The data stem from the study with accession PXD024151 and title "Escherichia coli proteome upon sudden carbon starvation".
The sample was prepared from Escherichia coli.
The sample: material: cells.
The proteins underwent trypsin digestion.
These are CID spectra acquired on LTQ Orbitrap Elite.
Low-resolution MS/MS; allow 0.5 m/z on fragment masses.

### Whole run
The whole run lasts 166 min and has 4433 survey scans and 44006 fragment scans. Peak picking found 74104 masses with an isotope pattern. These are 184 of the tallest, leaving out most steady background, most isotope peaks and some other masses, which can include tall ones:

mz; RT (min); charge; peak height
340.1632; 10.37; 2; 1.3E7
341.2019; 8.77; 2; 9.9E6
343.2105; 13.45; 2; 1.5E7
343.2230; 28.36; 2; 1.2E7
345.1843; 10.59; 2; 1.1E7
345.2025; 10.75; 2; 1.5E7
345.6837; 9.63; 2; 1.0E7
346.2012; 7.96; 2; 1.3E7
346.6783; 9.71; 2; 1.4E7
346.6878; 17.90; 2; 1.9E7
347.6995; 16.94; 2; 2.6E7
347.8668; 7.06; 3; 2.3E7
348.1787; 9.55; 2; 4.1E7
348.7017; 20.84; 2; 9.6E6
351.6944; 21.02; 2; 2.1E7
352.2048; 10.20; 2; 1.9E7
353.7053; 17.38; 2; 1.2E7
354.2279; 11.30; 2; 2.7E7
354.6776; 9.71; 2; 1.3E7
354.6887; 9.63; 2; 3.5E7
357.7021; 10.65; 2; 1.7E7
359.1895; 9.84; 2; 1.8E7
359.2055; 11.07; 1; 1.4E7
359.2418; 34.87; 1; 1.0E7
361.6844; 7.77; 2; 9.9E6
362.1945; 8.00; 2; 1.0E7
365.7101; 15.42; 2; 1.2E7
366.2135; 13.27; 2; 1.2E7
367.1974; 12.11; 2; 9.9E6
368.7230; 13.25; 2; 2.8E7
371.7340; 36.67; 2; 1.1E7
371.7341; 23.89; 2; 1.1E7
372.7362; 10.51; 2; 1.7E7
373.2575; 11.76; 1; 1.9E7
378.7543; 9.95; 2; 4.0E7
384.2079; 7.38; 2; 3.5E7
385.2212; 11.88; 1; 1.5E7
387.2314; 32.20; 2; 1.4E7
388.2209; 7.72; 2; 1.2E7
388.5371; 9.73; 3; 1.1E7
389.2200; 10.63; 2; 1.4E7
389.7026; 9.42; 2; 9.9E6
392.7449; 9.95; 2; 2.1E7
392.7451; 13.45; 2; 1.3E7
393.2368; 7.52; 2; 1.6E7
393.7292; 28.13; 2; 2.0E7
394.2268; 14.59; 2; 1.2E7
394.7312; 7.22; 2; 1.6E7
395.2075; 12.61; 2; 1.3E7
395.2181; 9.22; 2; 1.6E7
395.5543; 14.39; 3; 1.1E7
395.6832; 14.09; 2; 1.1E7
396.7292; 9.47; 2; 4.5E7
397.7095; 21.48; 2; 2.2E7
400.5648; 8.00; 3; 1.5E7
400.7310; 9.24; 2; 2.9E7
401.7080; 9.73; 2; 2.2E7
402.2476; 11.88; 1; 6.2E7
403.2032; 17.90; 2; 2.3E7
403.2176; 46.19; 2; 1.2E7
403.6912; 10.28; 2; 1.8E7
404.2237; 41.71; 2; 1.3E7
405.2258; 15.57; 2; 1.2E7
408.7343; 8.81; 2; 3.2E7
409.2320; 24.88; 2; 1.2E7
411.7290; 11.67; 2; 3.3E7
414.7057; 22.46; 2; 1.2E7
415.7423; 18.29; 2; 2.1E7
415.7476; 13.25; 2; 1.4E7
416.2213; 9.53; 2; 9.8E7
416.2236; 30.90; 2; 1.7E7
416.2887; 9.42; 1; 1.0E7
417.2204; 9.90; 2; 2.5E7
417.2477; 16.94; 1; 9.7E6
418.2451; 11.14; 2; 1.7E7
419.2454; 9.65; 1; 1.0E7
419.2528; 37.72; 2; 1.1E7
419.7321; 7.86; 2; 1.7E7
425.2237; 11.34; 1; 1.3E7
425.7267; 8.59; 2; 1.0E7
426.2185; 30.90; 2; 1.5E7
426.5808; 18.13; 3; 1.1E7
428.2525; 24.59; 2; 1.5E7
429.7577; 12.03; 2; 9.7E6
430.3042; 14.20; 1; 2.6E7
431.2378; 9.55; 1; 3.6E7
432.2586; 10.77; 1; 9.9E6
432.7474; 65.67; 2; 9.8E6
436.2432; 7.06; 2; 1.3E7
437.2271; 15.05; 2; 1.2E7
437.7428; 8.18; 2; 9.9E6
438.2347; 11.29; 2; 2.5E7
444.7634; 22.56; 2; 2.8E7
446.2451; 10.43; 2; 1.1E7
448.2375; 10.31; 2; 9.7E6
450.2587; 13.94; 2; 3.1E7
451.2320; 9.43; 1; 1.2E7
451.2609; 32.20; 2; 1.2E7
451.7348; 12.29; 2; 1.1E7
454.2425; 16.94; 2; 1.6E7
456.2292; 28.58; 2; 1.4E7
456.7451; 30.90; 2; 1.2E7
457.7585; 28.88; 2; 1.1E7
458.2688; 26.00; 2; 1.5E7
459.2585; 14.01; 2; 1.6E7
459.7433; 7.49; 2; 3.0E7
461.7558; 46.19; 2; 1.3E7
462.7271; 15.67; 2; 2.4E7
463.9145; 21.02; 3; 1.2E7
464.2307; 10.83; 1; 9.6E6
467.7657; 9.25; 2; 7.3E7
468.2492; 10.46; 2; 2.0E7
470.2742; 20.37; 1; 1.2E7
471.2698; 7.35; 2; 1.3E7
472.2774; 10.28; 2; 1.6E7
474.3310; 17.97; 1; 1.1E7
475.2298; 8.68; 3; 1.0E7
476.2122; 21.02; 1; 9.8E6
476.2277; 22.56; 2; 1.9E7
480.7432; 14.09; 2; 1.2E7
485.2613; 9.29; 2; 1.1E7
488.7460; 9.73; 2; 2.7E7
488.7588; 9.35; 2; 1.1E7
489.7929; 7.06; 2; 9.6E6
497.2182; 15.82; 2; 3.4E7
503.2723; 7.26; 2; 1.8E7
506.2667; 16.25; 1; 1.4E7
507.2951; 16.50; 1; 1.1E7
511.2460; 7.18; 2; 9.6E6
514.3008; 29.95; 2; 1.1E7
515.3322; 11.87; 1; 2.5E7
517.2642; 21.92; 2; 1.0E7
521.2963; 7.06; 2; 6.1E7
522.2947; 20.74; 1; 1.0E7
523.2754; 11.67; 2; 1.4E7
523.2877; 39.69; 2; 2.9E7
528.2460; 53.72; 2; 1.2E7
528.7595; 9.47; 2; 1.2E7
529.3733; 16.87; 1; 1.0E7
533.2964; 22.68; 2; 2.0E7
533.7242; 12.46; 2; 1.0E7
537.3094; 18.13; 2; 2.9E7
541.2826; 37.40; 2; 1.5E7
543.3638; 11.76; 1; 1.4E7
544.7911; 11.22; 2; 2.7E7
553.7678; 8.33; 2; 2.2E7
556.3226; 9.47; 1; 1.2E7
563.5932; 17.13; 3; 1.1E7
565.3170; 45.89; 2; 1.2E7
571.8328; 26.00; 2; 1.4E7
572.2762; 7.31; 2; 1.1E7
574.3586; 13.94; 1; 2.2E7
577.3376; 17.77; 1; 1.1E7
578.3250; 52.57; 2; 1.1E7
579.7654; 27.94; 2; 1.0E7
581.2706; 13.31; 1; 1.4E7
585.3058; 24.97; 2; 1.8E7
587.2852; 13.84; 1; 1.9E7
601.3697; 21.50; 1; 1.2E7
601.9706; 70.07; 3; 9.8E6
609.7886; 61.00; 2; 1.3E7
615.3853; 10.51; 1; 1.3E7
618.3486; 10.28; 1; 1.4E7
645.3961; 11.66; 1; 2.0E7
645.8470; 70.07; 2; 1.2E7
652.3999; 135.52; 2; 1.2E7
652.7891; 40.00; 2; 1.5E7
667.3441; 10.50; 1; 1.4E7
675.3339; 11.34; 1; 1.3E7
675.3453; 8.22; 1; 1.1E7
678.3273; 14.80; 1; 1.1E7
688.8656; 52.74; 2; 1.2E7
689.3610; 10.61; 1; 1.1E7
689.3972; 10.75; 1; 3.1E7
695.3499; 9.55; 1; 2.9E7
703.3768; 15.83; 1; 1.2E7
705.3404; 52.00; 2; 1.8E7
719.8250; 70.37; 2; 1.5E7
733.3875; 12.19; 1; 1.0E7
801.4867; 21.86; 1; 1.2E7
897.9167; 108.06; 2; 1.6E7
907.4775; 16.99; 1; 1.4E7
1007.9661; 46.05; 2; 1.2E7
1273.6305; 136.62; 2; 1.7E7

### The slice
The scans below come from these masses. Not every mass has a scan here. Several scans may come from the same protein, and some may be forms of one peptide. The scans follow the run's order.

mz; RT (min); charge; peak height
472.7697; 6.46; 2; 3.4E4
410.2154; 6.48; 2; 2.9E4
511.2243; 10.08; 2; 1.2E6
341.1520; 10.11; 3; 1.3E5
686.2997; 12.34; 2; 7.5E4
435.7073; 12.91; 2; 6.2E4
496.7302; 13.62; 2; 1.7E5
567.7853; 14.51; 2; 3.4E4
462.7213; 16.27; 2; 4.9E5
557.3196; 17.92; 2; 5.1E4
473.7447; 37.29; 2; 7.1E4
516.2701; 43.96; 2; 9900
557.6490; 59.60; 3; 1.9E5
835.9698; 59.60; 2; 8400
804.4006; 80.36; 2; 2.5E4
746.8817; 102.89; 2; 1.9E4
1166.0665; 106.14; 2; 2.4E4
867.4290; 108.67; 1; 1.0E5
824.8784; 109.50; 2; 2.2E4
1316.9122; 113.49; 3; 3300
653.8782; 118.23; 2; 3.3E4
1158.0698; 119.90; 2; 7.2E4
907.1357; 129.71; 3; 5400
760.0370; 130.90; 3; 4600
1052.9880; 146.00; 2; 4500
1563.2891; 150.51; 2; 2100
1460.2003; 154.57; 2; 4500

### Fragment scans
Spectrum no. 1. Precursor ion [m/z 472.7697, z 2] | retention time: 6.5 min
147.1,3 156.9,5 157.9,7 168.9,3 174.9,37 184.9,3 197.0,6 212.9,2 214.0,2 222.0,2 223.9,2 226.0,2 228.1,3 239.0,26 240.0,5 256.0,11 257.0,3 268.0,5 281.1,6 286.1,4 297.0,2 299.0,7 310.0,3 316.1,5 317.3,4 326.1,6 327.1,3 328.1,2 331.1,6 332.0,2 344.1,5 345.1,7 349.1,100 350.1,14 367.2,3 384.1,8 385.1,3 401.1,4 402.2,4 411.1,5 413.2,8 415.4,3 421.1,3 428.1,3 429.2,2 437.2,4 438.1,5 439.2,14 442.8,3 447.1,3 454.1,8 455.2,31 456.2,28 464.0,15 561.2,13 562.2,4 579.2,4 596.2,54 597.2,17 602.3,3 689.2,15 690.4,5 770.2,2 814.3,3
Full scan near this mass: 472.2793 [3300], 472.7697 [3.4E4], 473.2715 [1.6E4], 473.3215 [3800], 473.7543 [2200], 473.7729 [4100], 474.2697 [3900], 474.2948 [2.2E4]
Assignments:
y1+	174.9
y3+	349.1
y5+	561.2
y6+	689.2
b2+	256.0
b3+	384.1
b5+	596.2
b7+	770.2
y3-H2O+	331.1
b2-NH3+	239.0
b3-NH3+	367.2
b5-NH3+	579.2
a2+	228.1
y3+ M+1	350.1
b3+ M+1	385.1
y5+ M+1	562.2
b5+ M+1	597.2
First choice: VRKPDSSR
Chance of being right: 99%
Protein: Ribosomal RNA large subunit methyltransferase E (rlmE, P0C0R8)

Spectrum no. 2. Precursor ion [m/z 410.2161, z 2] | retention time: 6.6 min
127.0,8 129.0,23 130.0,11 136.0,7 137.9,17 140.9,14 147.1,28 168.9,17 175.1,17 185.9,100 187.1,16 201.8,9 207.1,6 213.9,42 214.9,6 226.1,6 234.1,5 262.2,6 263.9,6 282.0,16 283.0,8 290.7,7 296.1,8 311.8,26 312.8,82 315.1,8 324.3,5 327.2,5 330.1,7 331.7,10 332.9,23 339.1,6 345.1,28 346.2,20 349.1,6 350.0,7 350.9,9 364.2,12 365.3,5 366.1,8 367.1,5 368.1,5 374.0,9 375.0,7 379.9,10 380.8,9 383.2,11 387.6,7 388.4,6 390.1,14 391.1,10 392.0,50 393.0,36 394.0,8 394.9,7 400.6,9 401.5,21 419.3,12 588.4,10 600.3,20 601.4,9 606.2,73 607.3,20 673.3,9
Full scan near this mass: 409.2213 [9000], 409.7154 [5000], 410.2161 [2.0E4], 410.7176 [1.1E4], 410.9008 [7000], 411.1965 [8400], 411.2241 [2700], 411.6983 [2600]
Assignments:
y1+	147.1
y2+	262.2
y3+	390.1
y5+	606.2
b2+	213.9
b3+	315.1
b6+	673.3
y1-H2O+	129.0
a2+	185.9
y5+ M+1	607.3
First choice: NVTDKDK
Chance of being right: 95%
Protein: Ubiquinone/menaquinone biosynthesis C-methyltransferase UbiE (ubiE, P0A888)

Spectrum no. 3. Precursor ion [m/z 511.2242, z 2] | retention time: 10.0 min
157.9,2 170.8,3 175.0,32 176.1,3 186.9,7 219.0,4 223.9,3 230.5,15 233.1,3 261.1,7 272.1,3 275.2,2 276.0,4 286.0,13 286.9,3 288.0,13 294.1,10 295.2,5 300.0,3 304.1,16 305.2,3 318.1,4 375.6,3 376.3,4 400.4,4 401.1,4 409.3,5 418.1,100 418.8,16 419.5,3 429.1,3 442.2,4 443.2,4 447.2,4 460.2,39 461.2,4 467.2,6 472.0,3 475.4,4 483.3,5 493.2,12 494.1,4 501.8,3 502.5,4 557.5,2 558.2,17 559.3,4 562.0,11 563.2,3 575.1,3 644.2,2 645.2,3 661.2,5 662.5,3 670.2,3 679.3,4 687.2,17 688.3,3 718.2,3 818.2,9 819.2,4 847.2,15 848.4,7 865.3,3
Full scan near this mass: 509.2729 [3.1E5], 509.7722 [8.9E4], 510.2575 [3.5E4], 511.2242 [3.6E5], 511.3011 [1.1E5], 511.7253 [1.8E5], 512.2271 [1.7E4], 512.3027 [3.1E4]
Assignments:
y1+	175.0
y2+	304.1
y3+	460.2
y4+	575.1
y4++	288.0
y6++	418.1
b2+	186.9
b3+	318.1
b5+	562.0
b6+	718.2
b7+	847.2
y2-H2O+	286.0
y3-H2O+	442.2
y3-NH3+	443.2
y4-NH3+	558.2
y5-NH3+	687.2
y6-NH3+	818.2
b3-H2O+	300.0
b4-H2O+	429.1
y3+ M+1	461.2
y4-NH3+ M+1	559.3
b5+ M+1	563.2
y5-NH3+ M+1	688.3
b7+ M+1	848.4
First choice: ADMEDRER
Chance of being right: 99%
Protein: Glutamate 5-kinase (proB, P0A7B7)

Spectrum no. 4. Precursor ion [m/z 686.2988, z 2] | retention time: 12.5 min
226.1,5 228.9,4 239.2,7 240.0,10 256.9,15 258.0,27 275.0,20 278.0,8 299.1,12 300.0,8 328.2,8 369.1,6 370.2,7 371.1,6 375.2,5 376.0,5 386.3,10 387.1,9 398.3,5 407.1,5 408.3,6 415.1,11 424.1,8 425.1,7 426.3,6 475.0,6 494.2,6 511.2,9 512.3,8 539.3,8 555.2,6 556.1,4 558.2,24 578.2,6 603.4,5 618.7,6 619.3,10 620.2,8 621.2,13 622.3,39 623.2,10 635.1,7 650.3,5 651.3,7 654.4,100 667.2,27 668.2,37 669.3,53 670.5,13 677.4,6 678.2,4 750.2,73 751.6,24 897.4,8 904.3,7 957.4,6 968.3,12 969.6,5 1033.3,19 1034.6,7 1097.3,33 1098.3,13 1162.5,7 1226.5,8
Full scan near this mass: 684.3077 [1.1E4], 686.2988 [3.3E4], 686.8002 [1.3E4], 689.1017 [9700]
Assignments:
y2+	275.0
y4+	475.0
y5+	622.3
y6++	369.1
y8+	957.4
b3+	415.1
b4+	578.2
b5+	635.1
b6+	750.2
b7+	897.4
b8+	968.3
b9+	1097.3
a2+ or y2-NH3+	258.0
precursor-H2O++	677.4
y5+ M+1	623.2
b9+ M+1	1098.3
First choice: REEYGDM[Oxidation]AEQK
Chance of being right: 99%
Protein: Serine transporter SdaC (sdaC, P0AAD7)

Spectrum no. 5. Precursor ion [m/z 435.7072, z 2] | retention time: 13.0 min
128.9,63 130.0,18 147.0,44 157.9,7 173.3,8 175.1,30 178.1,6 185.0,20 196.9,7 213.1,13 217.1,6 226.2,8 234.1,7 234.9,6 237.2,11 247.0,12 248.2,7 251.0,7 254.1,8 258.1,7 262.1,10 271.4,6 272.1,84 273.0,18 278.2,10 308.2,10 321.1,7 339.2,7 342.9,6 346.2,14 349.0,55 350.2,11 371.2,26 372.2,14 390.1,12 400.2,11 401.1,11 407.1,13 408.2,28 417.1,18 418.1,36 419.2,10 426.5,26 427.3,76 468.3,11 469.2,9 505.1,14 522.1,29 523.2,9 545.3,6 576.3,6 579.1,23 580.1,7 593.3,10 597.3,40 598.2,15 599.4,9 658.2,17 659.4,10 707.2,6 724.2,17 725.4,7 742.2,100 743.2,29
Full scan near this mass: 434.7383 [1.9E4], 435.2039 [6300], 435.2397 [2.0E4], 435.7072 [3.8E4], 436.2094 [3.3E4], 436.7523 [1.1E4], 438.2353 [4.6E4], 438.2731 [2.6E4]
Assignments:
y1+	147.0
y2+	278.2
y3+	349.0
y5+	579.1
y6+	742.2
b3+	407.1
b4+	522.1
b6+	724.2
y1-H2O+	128.9
b3-NH3+	390.1
b4-NH3+	505.1
b6-NH3+	707.2
precursor-H2O++	426.5
y3+ M+1	350.2
b4+ M+1	523.2
y5+ M+1	580.1
b6+ M+1	725.4
y6+ M+1	743.2
First choice: KYDDAMK
Chance of being right: 99%
Protein: 5-amino-6-(5-phospho-D-ribitylamino)uracil phosphatase YbjI (ybjI, P75809)

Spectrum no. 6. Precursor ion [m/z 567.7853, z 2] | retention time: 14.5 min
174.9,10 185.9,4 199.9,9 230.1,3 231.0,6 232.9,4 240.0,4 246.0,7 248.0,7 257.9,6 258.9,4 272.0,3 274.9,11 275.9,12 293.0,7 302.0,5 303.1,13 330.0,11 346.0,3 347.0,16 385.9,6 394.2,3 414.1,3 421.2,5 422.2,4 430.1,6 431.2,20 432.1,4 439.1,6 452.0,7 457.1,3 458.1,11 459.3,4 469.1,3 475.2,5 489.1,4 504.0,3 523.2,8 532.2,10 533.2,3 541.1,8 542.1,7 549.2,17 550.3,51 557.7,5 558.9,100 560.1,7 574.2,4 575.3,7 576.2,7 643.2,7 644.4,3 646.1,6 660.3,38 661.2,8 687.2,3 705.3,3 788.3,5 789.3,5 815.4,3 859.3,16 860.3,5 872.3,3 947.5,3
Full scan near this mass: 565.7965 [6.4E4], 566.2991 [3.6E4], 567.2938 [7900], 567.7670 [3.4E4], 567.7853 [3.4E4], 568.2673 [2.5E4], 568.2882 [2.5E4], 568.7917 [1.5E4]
Assignments:
y1+	174.9
y2+	303.1
y3+	431.2
y5+	660.3
y6+	788.3
y7+	859.3
b2+	275.9
b3+	347.0
b4+	475.2
b5+	576.2
y3-NH3+	414.1
y5-NH3+	643.2
b2-H2O+	257.9
b3-NH3+	330.0
b4-H2O+	457.1
b4-NH3+	458.1
b6-NH3+	687.2
a2+	248.0
precursor-H2O++	558.9
y3+ M+1	432.1
b4-NH3+ M+1	459.3
y5+ M+1	661.2
y7+ M+1	860.3
First choice: QFAQTQQQR
Chance of being right: 90%
Protein: DNA translocase FtsK (ftsK, P46889)

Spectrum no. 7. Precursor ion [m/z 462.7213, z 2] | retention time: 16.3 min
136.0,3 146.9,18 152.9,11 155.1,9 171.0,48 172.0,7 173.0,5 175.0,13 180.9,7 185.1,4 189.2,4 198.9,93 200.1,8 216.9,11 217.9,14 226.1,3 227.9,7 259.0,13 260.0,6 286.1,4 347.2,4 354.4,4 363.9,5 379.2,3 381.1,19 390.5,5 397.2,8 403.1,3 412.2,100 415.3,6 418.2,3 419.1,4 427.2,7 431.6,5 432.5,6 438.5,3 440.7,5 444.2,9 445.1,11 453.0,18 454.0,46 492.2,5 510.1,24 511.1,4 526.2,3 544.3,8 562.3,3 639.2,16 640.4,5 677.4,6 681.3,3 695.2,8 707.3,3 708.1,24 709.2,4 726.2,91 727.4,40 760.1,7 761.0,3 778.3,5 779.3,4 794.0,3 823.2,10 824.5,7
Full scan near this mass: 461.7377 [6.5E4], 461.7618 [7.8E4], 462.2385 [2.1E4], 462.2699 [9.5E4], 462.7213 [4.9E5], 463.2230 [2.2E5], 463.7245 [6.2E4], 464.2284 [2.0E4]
Assignments:
y1+	146.9
y2+	217.9
y3+	381.1
y4+	510.1
y5+	639.2
y6+	726.2
y7+	823.2
y7++	412.2
b2+	198.9
b3+	286.1
b6+	707.3
b7+	778.3
y6-H2O+	708.1
b2-H2O+	180.9
b7-H2O+	760.1
a2+	171.0
precursor-H2O++	454.0
immonium Y	136.0
y4+ M+1	511.1
y6+ M+1	727.4
b7-H2O+ M+1	761.0
First choice: TPSEEYAK
Chance of being right: 99%
Protein: Glutamate--cysteine ligase (gshA, Q8X900)

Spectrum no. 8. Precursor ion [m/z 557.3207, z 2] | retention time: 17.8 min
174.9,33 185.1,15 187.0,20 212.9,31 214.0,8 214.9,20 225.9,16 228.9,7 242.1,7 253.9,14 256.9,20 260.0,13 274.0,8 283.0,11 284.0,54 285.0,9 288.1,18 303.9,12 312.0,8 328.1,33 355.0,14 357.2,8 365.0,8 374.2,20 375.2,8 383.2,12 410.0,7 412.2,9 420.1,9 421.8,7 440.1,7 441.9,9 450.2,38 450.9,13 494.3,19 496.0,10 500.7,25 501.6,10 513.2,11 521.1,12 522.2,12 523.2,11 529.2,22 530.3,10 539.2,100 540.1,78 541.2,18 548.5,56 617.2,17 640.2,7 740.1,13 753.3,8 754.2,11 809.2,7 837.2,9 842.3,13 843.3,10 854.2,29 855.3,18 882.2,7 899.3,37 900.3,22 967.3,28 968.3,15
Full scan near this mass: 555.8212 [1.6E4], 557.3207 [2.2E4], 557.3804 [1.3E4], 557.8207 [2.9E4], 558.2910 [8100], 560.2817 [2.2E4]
Assignments:
y2+	260.0
y3+	374.2
y5+	617.2
y7+	842.3
y7++	421.8
y8+	899.3
y8++	450.2
y9++	500.7
b2+	214.9
b7+	740.1
b8+	854.2
b9+	967.3
y2-H2O+	242.1
y8-NH3+	882.2
b3-H2O+	253.9
b8-NH3+	837.2
a2+	187.0
precursor-H2O++	548.5
b8+ M+1	855.3
y8+ M+1	900.3
b9+ M+1	968.3
First choice: ITGPKNENIK
Chance of being right: 99%
Protein: Protein YobA (yobA, P0AA57)

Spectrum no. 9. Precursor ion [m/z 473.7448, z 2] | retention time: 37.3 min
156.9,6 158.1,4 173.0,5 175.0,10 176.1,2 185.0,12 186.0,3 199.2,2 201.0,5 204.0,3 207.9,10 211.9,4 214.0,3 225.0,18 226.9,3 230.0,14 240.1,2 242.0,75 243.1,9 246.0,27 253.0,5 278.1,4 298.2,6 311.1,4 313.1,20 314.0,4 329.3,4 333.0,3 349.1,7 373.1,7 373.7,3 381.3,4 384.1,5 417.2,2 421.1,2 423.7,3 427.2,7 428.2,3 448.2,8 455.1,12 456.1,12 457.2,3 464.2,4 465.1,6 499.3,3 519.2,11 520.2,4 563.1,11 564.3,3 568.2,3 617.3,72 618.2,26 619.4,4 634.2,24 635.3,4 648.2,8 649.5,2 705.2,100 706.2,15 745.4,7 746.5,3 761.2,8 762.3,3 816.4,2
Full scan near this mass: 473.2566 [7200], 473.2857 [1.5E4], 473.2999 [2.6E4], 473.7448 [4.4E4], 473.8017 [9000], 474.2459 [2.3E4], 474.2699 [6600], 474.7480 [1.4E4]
Assignments:
y1+	175.0
y2+	278.1
y3+	349.1
y4+	448.2
y5+	563.1
y6+	634.2
y7+	705.2
b2+	242.0
b3+	313.1
b4+	384.1
b2-NH3+	225.0
a2+	214.0
y5+ M+1	564.3
y6+ M+1	635.3
y7+ M+1	706.2
First choice: LQAADVACR
Chance of being right: 99%
Protein: Glutamate 5-kinase (proB, P0A7B7)

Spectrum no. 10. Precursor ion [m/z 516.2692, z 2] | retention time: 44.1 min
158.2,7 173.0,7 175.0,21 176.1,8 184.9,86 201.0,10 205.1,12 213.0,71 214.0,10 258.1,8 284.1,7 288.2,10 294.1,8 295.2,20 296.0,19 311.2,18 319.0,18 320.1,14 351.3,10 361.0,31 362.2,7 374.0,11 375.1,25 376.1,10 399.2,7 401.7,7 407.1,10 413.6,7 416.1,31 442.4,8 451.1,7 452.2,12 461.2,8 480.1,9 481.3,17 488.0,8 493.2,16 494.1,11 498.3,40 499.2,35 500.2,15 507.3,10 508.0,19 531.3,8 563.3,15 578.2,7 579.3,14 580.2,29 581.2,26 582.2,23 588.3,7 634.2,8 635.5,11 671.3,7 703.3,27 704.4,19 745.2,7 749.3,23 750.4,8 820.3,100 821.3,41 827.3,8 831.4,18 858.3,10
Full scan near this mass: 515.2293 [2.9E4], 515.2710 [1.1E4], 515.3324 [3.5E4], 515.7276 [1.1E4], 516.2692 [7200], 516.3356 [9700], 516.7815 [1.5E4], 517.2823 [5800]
Assignments: no assignments
First choice: no peptide assigned

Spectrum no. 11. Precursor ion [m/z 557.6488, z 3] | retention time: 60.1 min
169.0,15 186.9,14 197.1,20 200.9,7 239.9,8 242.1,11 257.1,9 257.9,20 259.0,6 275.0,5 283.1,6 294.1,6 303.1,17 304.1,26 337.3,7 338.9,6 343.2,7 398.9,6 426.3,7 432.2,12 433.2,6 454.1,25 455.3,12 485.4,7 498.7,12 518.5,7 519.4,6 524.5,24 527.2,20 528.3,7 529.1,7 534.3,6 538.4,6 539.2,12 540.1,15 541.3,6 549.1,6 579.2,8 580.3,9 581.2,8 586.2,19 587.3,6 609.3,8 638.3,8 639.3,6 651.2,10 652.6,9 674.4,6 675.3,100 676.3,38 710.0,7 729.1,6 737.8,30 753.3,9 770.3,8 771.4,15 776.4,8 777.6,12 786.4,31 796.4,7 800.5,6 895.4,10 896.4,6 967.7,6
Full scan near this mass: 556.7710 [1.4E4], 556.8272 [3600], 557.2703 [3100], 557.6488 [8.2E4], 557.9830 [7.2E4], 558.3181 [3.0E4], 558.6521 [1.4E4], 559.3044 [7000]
Assignments:
y2+	303.1
y13++	638.3
b2+	242.1
b10++	498.7
First choice: LKPGQSLTIGAGSSAQR
Chance of being right: 90%
Protein: Membrane-bound lytic murein transglycosylase D (mltD, P0AEZ7)

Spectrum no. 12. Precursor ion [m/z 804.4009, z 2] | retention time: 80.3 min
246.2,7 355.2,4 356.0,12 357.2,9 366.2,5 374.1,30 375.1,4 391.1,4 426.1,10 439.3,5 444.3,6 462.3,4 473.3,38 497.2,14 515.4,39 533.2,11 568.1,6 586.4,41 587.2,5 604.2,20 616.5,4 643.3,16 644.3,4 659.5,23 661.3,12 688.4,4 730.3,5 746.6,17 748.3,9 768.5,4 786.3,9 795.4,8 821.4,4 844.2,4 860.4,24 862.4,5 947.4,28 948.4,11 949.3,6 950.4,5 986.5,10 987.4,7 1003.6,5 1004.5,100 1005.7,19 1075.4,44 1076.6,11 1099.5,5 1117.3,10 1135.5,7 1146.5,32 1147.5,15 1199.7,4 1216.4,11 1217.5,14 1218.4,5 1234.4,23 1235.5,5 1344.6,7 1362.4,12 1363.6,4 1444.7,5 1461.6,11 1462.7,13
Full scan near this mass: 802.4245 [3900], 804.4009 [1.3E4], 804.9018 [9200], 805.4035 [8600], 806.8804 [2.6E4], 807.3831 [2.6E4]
Assignments:
y2+	246.2
y3+	374.1
y4+	473.3
y5+	659.5
y7+	860.4
y8+	947.4
y9+	1004.5
y10+	1075.4
y11+	1146.5
y12+	1217.5
y14++	688.4
b4+	391.1
b5+	462.3
b6+	533.2
b7+	604.2
b8+	661.3
b9+	748.3
b10+	862.4
b11+	949.3
b12+	1135.5
b13+	1234.4
b14+	1362.4
b15+	1461.6
y3-NH3+	357.2
y9-H2O+	986.5
y12-H2O+	1199.7
b8-H2O+	643.3
b9-H2O+	730.3
b10-H2O+	844.2
b12-H2O+	1117.3
b13-H2O+	1216.4
b14-H2O+	1344.6
b15-NH3+	1444.7
precursor-H2O++	795.4
y3+ M+1	375.1
b8-H2O+ M+1	644.3
y8+ M+1	948.4
y9+ M+1	1005.7
y10+ M+1	1076.6
y11+ M+1	1147.5
y12+ M+1	1218.4
b13+ M+1	1235.5
b14+ M+1	1363.6
First choice: TMASAAAGSNSWVQVK
Chance of being right: 99%
Protein: tRNA (guanosine(18)-2'-O)-methyltransferase (trmH, P0AGJ3)

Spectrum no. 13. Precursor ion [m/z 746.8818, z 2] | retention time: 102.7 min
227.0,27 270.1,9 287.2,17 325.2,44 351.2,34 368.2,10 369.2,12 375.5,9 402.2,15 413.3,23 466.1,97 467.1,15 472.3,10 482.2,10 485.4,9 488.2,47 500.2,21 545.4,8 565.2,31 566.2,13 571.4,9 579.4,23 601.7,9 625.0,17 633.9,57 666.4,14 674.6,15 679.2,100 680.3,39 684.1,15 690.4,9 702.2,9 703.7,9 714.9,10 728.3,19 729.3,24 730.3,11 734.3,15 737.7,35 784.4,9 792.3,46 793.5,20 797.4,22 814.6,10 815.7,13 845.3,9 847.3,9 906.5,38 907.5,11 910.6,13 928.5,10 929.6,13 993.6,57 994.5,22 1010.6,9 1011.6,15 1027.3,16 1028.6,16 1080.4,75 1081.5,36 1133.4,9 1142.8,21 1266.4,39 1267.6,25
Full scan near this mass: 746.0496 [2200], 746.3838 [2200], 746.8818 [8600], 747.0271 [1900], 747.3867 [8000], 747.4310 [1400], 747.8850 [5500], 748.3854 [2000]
Assignments:
y3+	351.2
y4+	466.1
y5+	565.2
y6+	679.2
y7+	792.3
y8+	906.5
y9+	993.6
y10+	1080.4
y11+	1266.4
y11++	633.9
y12++	690.4
b2+	227.0
b3+	413.3
b4+	500.2
b8+	928.5
b4-H2O+	482.2
b7-NH3+	797.4
a4+	472.3
precursor-H2O++	737.7
y4+ M+1	467.1
y5+ M+1	566.2
y6+ M+1	680.3
y7+ M+1	793.5
y8+ M+1	907.5
y9+ M+1	994.5
y10+ M+1	1081.5
y11+ M+1	1267.6
First choice: LLWSSNLNVDGM[Oxidation]K
Chance of being right: 99%
Protein: D-alanyl-D-alanine carboxypeptidase DacC (dacC, P08506)

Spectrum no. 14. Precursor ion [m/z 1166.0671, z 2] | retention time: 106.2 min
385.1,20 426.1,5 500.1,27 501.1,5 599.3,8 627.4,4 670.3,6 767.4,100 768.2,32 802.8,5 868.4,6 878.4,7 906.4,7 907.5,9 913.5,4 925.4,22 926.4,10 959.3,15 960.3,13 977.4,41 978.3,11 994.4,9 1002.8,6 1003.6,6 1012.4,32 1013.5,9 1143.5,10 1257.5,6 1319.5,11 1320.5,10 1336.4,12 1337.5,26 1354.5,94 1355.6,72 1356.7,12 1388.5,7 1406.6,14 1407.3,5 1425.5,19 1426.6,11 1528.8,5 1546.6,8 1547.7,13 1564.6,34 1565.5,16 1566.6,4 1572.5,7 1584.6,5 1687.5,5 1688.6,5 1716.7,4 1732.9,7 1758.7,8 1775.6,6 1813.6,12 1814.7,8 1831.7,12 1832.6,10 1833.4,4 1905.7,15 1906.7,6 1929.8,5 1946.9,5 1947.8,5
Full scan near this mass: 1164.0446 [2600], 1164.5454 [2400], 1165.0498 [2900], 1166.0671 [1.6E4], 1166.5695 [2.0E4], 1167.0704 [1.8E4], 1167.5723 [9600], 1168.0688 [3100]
Assignments:
y3+	385.1
y4+	500.1
y5+	599.3
y6+	670.3
y7+	767.4
y8+	868.4
y9+	925.4
y10+	1012.4
y11+	1143.5
y12+	1257.5
y13+	1354.5
y14+	1425.5
y15+	1572.5
y18+	1905.7
y19++	1002.8
b4+	426.1
b8+	906.4
b9+	977.4
b12+	1319.5
b13+	1406.6
b15+	1564.6
b18+	1831.7
b19+	1946.9
y10-H2O+	994.4
y13-NH3+	1337.5
b6-NH3+	627.4
b9-H2O+	959.3
b13-H2O+	1388.5
b15-H2O+	1546.6
b18-H2O+	1813.6
b19-NH3+	1929.8
y4+ M+1	501.1
y7+ M+1	768.2
y9+ M+1	926.4
b9+ M+1	978.3
y10+ M+1	1013.5
b12+ M+1	1320.5
y13+ M+1	1355.6
y14+ M+1	1426.6
b15+ M+1	1565.5
b18+ M+1	1832.6
y18+ M+1	1906.7
b19+ M+1	1947.8
First choice: VQVVMSDM[Oxidation]APNMSGTPAVDIPR
Chance of being right: 60%
Competing matches: VQVVM[Oxidation]SDMAPNMSGTPAVDIPR 40%
Too few site-determining ions to place the modification firmly.
Protein: Ribosomal RNA large subunit methyltransferase E (rlmE, P0C0R8)

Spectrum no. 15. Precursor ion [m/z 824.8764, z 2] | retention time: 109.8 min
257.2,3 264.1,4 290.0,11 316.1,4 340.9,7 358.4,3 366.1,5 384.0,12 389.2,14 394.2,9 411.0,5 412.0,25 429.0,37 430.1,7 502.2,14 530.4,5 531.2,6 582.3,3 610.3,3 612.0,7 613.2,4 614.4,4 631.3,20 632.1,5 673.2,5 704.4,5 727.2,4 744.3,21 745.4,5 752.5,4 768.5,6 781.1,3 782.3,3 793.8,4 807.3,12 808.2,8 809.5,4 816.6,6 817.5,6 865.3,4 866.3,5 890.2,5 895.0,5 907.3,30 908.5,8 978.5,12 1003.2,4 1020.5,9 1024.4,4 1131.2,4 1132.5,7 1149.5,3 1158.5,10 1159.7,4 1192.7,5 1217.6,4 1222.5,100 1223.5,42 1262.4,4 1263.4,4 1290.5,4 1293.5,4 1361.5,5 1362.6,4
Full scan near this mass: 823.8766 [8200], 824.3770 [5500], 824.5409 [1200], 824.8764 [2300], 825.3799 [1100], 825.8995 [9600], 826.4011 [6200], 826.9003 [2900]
Assignments: no assignments
First choice: unknown

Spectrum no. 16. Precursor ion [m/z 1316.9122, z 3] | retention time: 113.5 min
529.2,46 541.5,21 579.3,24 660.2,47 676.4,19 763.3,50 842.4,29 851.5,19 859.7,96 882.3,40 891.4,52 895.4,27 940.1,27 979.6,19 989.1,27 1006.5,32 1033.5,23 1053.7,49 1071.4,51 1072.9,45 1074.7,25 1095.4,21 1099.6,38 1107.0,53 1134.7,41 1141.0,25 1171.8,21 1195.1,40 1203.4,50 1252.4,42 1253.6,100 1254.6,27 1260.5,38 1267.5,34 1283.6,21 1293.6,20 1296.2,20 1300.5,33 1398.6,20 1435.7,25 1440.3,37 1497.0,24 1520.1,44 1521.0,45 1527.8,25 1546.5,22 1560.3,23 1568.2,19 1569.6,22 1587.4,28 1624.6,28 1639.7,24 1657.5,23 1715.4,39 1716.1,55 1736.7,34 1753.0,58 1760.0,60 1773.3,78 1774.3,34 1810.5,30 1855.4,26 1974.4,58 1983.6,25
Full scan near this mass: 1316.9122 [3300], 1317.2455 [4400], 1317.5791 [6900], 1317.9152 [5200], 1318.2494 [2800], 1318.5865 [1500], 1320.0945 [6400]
Assignments:
y5+	660.2
y8+	1006.5
y9+	1134.7
y17++	1053.7
y20++	1203.4
y21++	1267.5
b9+	1071.4
b11+	1300.5
b14+	1657.5
b30++	1760.0
y7-NH3+	842.4
b19-H2O++	1107.0
y7+ or y14++	859.7
First choice: NQYDSGDQYNDDEIDAMQQDELARQFAQTQQQR
Chance of being right: 90%
Protein: DNA translocase FtsK (ftsK, P46889)

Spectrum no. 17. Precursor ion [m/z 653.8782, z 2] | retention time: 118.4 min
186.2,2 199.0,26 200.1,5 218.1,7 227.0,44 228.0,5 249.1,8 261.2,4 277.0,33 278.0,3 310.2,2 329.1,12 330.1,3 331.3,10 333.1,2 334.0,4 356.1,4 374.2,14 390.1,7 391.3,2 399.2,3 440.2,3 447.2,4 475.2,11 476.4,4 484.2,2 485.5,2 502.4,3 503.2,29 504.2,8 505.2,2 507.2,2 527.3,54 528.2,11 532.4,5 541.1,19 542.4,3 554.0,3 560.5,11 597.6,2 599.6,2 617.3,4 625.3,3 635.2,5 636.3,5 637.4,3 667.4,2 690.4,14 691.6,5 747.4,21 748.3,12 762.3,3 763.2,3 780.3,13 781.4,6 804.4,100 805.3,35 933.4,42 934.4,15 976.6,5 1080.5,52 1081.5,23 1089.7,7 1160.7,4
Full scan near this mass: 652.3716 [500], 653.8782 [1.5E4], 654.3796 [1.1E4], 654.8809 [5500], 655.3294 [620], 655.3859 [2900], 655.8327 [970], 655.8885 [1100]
Assignments:
y2+	218.1
y3+	331.3
y5+	527.3
y6+	690.4
y7+	747.4
y8+	804.4
y9+	933.4
y10+	1080.5
y10++	541.1
b2+	227.0
b3+	374.2
b4+	503.2
b6+	617.3
b7+	780.3
b11+	1160.7
b3-H2O+	356.1
b7-H2O+	762.3
a2+	199.0
a4+	475.2
b4+ M+1	504.2
y5+ M+1	528.2
y6+ M+1	691.6
y7+ M+1	748.3
b7+ M+1	781.4
y8+ M+1	805.3
y9+ M+1	934.4
y10+ M+1	1081.5
First choice: LLFEGGYPVLAK
Chance of being right: 99%
Protein: tRNA (guanosine(18)-2'-O)-methyltransferase (trmH, P0AGJ3)

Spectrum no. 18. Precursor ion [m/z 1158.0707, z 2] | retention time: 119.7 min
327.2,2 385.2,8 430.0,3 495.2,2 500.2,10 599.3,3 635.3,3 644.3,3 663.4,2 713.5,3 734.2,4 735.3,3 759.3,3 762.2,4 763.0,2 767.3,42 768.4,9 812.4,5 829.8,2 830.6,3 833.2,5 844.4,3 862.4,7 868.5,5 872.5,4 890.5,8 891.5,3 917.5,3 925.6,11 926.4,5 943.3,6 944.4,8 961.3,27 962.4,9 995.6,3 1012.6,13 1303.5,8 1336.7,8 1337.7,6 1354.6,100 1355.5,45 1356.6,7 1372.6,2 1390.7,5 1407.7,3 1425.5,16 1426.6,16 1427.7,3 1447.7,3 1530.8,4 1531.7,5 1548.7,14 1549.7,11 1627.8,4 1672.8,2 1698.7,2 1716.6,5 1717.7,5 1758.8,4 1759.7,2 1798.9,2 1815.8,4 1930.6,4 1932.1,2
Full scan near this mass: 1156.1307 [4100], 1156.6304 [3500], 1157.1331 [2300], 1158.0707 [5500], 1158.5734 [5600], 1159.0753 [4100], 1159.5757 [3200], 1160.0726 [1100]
Assignments:
y3+	385.2
y4+	500.2
y5+	599.3
y7+	767.3
y8+	868.5
y9+	925.6
y10+	1012.6
y13+	1354.6
y14+	1425.5
y14++	713.5
y17+	1758.8
b3+	327.2
b6+	644.3
b7+	759.3
b8+	890.5
b9+	961.3
b12+	1303.5
b13+	1390.7
b14+	1447.7
b15+	1548.7
b17+	1716.6
b18+	1815.8
b19+	1930.6
y13-H2O+	1336.7
y14-H2O+	1407.7
b8-H2O+	872.5
b9-H2O+	943.3
b9-NH3+	944.4
b13-H2O+	1372.6
b15-NH3+	1531.7
b16-H2O+	1627.8
b17-H2O+	1698.7
b18-NH3+	1798.9
a8+	862.4
y7+ M+1	768.4
b8+ M+1	891.5
y9+ M+1	926.4
b9+ M+1	962.4
y13+ M+1	1355.5
y14+ M+1	1426.6
b15+ M+1	1549.7
b17+ M+1	1717.7
y17+ M+1	1759.7
First choice: VQVVMSDMAPNMSGTPAVDIPR
Chance of being right: 99%
Protein: Ribosomal RNA large subunit methyltransferase E (rlmE, P0C0R8)

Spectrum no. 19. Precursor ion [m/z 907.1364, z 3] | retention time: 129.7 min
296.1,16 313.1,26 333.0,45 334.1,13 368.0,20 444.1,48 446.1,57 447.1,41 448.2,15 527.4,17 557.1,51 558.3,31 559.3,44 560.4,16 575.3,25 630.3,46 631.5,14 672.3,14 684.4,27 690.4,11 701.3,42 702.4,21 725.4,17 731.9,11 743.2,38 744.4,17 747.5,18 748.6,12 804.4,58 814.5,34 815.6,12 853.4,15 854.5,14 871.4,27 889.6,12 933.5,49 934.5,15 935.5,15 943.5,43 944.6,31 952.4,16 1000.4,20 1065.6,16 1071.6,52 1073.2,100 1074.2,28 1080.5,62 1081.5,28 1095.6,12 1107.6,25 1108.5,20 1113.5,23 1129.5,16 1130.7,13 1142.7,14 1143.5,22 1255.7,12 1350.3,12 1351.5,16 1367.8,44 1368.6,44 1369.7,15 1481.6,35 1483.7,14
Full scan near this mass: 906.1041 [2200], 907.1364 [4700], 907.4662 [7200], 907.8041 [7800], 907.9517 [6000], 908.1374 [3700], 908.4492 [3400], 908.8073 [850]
Compared with scan 17, this peptide measures about 1412.65 Da heavier. Recurring here: scan 17's y5+, y6+, y7+, y8+, y9+ and y10+.
Assignments:
y5+	527.4
y6+	690.4
y7+	747.5
y8+	804.4
y9+	933.5
y10+	1080.5
y13++	731.9
y19++	1073.2
b5+	575.3
b6+	672.3
b10+	1129.5
b4-H2O+	444.1
b5-H2O+	557.1
b3-H2O+ or y3-H2O+	313.1
y9+ M+1	934.5
y10+ M+1	1081.5
First choice: ENSMLPEAEQQRLLFEGGYPVLAK
Chance of being right: 90%
Protein: tRNA (guanosine(18)-2'-O)-methyltransferase (trmH, P0AGJ3)

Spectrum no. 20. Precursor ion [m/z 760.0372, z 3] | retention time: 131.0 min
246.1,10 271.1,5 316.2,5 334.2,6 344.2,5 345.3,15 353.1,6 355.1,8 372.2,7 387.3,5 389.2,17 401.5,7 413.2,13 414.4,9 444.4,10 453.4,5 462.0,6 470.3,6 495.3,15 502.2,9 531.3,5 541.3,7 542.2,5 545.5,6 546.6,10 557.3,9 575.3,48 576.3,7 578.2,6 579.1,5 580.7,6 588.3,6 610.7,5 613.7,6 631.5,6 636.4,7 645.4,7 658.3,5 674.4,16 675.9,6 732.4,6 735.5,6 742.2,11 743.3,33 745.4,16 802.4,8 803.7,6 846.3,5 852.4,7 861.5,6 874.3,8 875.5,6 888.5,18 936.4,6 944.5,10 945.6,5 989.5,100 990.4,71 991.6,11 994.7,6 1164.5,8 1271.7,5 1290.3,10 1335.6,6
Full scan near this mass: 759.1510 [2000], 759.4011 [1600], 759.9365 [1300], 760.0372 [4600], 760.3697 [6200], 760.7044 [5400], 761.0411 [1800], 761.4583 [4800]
Assignments:
y3+	389.2
y4+	575.3
y5+	674.4
y6+	745.4
y8+	989.5
y8++	495.3
b3+	413.2
b6+	802.4
b8+	944.5
b10++	580.7
b15++	852.4
y3-NH3+	372.2
y4-H2O+	557.3
b16-H2O++	936.4
y4+ M+1	576.3
y8+ M+1	990.4
First choice: RQQEMEAADTEPFAVWLEK
Chance of being right: 99%
Protein: Glutamate--cysteine ligase (gshA, Q8X900)

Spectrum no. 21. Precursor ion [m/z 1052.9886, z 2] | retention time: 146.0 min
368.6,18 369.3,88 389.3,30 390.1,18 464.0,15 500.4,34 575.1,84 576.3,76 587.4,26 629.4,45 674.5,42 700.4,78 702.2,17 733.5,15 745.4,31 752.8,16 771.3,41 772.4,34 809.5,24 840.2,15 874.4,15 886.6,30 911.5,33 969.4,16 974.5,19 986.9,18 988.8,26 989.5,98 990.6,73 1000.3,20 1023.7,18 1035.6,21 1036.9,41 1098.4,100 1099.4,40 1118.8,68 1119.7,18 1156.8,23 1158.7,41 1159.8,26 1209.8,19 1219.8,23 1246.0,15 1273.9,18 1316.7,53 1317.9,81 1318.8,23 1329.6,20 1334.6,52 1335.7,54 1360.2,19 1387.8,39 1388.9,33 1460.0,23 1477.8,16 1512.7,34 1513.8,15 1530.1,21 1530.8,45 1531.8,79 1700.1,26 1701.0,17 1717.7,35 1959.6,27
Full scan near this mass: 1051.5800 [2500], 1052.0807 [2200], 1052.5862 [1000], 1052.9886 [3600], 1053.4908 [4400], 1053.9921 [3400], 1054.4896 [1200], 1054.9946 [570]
Relative to scan 20, the neutral mass is about 173.13 Da lighter. Shared peaks include that scan's y3+, y4+, y5+, y6+ and y8+. Moved by the same mass: scan 20's b6+ to 629.4 (b5+ here), b8+ to 771.3 (b7+ here).
Assignments:
y3+	389.3
y4+	575.1
y5+	674.5
y6+	745.4
y8+	989.5
y9+	1118.8
y10+	1219.8
y11+	1334.6
b3+	369.3
b4+	500.4
b5+	629.4
b6+	700.4
b7+	771.3
b8+	886.6
b14+	1530.8
y7-H2O+	874.4
y13-NH3+	1460.0
y17-H2O++	988.8
b9-H2O+	969.4
b14-H2O+	1512.7
y8+ M+1	990.6
y9+ M+1	1119.7
y11+ M+1	1335.7
First choice: [Gln->pyro-Glu]-QQEMEAADTEPFAVWLEK
Chance of being right: 99%
Protein: Glutamate--cysteine ligase (gshA, Q8X900)

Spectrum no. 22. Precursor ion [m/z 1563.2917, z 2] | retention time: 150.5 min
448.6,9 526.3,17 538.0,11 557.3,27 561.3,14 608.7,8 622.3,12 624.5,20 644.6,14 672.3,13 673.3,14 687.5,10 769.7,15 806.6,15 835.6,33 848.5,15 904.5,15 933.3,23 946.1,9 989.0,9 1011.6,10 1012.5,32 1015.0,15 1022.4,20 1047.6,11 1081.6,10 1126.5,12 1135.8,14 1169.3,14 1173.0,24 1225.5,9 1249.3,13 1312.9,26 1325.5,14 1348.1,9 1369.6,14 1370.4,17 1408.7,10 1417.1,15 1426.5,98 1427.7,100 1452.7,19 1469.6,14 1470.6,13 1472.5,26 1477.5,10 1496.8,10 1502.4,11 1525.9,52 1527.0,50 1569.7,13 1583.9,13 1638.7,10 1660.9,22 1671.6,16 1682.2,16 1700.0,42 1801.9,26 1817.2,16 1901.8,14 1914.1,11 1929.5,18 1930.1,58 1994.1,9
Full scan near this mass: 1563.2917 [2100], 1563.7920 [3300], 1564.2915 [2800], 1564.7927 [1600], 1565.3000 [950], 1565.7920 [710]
Assignments:
y5+	561.3
y9+	1011.6
y10+	1126.5
y11+	1225.5
y12+	1312.9
y13+	1369.6
y14+	1426.5
y15+	1525.9
y16+	1638.7
y17+	1801.9
y18+	1930.1
y19++	1022.4
b16+	1700.0
y14-H2O+	1408.7
b15-NH3+	1583.9
y8+ or b9-NH3+	848.5
y14+ M+1	1427.7
y15+ M+1	1527.0
First choice: QGVGLVVDPMSLQYLVGGSVDYTEGLEGSR
Chance of being right: 99%
Protein: Iron-sulfur cluster insertion protein ErpA (erpA, P0ACC5)

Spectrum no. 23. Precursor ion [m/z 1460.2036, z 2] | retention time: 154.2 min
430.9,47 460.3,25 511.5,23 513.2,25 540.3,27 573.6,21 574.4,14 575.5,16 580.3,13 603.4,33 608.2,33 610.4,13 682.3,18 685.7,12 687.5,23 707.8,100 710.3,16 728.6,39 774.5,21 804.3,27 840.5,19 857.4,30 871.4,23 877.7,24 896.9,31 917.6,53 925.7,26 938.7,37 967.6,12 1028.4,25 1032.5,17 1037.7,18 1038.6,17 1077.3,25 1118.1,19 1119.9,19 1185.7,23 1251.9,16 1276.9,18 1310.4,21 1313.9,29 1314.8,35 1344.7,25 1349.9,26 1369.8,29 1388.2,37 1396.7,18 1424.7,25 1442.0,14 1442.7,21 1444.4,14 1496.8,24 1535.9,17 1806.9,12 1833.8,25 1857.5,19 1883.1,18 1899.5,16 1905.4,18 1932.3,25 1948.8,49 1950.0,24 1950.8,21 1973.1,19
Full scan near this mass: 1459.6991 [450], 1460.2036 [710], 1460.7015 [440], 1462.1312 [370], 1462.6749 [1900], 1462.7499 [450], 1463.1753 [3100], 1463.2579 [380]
Assignments: no assignments
First choice: none found

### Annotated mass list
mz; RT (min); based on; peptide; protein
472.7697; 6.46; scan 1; VRKPDSSR; rlmE
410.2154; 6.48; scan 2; NVTDKDK; ubiE
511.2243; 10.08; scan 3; ADMEDRER; proB
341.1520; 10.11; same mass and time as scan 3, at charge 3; ADMEDRER; proB
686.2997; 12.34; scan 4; REEYGDM[Oxidation]AEQK; sdaC
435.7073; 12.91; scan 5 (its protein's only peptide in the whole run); KYDDAMK; ybjI (rests on one peptide)
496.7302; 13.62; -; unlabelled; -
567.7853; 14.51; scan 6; QFAQTQQQR; ftsK
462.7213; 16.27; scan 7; TPSEEYAK; gshA
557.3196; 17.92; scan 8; ITGPKNENIK; yobA
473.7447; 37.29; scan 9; LQAADVACR; proB
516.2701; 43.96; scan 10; unlabelled; -
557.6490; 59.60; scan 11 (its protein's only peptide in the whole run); LKPGQSLTIGAGSSAQR; mltD (rests on one peptide)
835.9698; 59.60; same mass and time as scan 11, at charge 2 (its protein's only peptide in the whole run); LKPGQSLTIGAGSSAQR; mltD (rests on one peptide)
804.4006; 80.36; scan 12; TMASAAAGSNSWVQVK; trmH
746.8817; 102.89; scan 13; LLWSSNLNVDGM[Oxidation]K; dacC
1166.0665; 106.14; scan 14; VQVVMSDM[Oxidation]APNMSGTPAVDIPR (site uncertain); rlmE
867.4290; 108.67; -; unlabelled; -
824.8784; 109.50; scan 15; unlabelled; -
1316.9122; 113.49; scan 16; NQYDSGDQYNDDEIDAMQQDELARQFAQTQQQR; ftsK
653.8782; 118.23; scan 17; LLFEGGYPVLAK; trmH
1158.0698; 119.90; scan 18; VQVVMSDMAPNMSGTPAVDIPR; rlmE
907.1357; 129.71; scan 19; ENSMLPEAEQQRLLFEGGYPVLAK; trmH
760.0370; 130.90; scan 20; RQQEMEAADTEPFAVWLEK; gshA
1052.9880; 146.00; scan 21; [Gln->pyro-Glu]-QQEMEAADTEPFAVWLEK; gshA
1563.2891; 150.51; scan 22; QGVGLVVDPMSLQYLVGGSVDYTEGLEGSR; erpA
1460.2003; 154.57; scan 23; unlabelled; -

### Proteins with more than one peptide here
- Scans 1, 14 and 18: 2 peptides of Ribosomal RNA large subunit methyltransferase E (rlmE, P0C0R8). These scans cover residues 118-139 and 187-194 of its 209 residues.
- Scans 3 and 9: 2 peptides of Glutamate 5-kinase (proB, P0A7B7). These scans cover residues 106-113 and 218-226 of its 367 residues.
- Scans 6 and 16: 2 peptides of DNA translocase FtsK (ftsK, P46889). These scans cover residues 630-662 of its 1329 residues.
- Scans 7, 20 and 21: 3 peptides of Glutamate--cysteine ligase (gshA, Q8X900). These scans cover residues 269-276 and 498-516 of its 518 residues.
- Scans 12, 17 and 19: 3 peptides of tRNA (guanosine(18)-2'-O)-methyltransferase (trmH, P0AGJ3). These scans cover residues 59-74 and 174-197 of its 229 residues.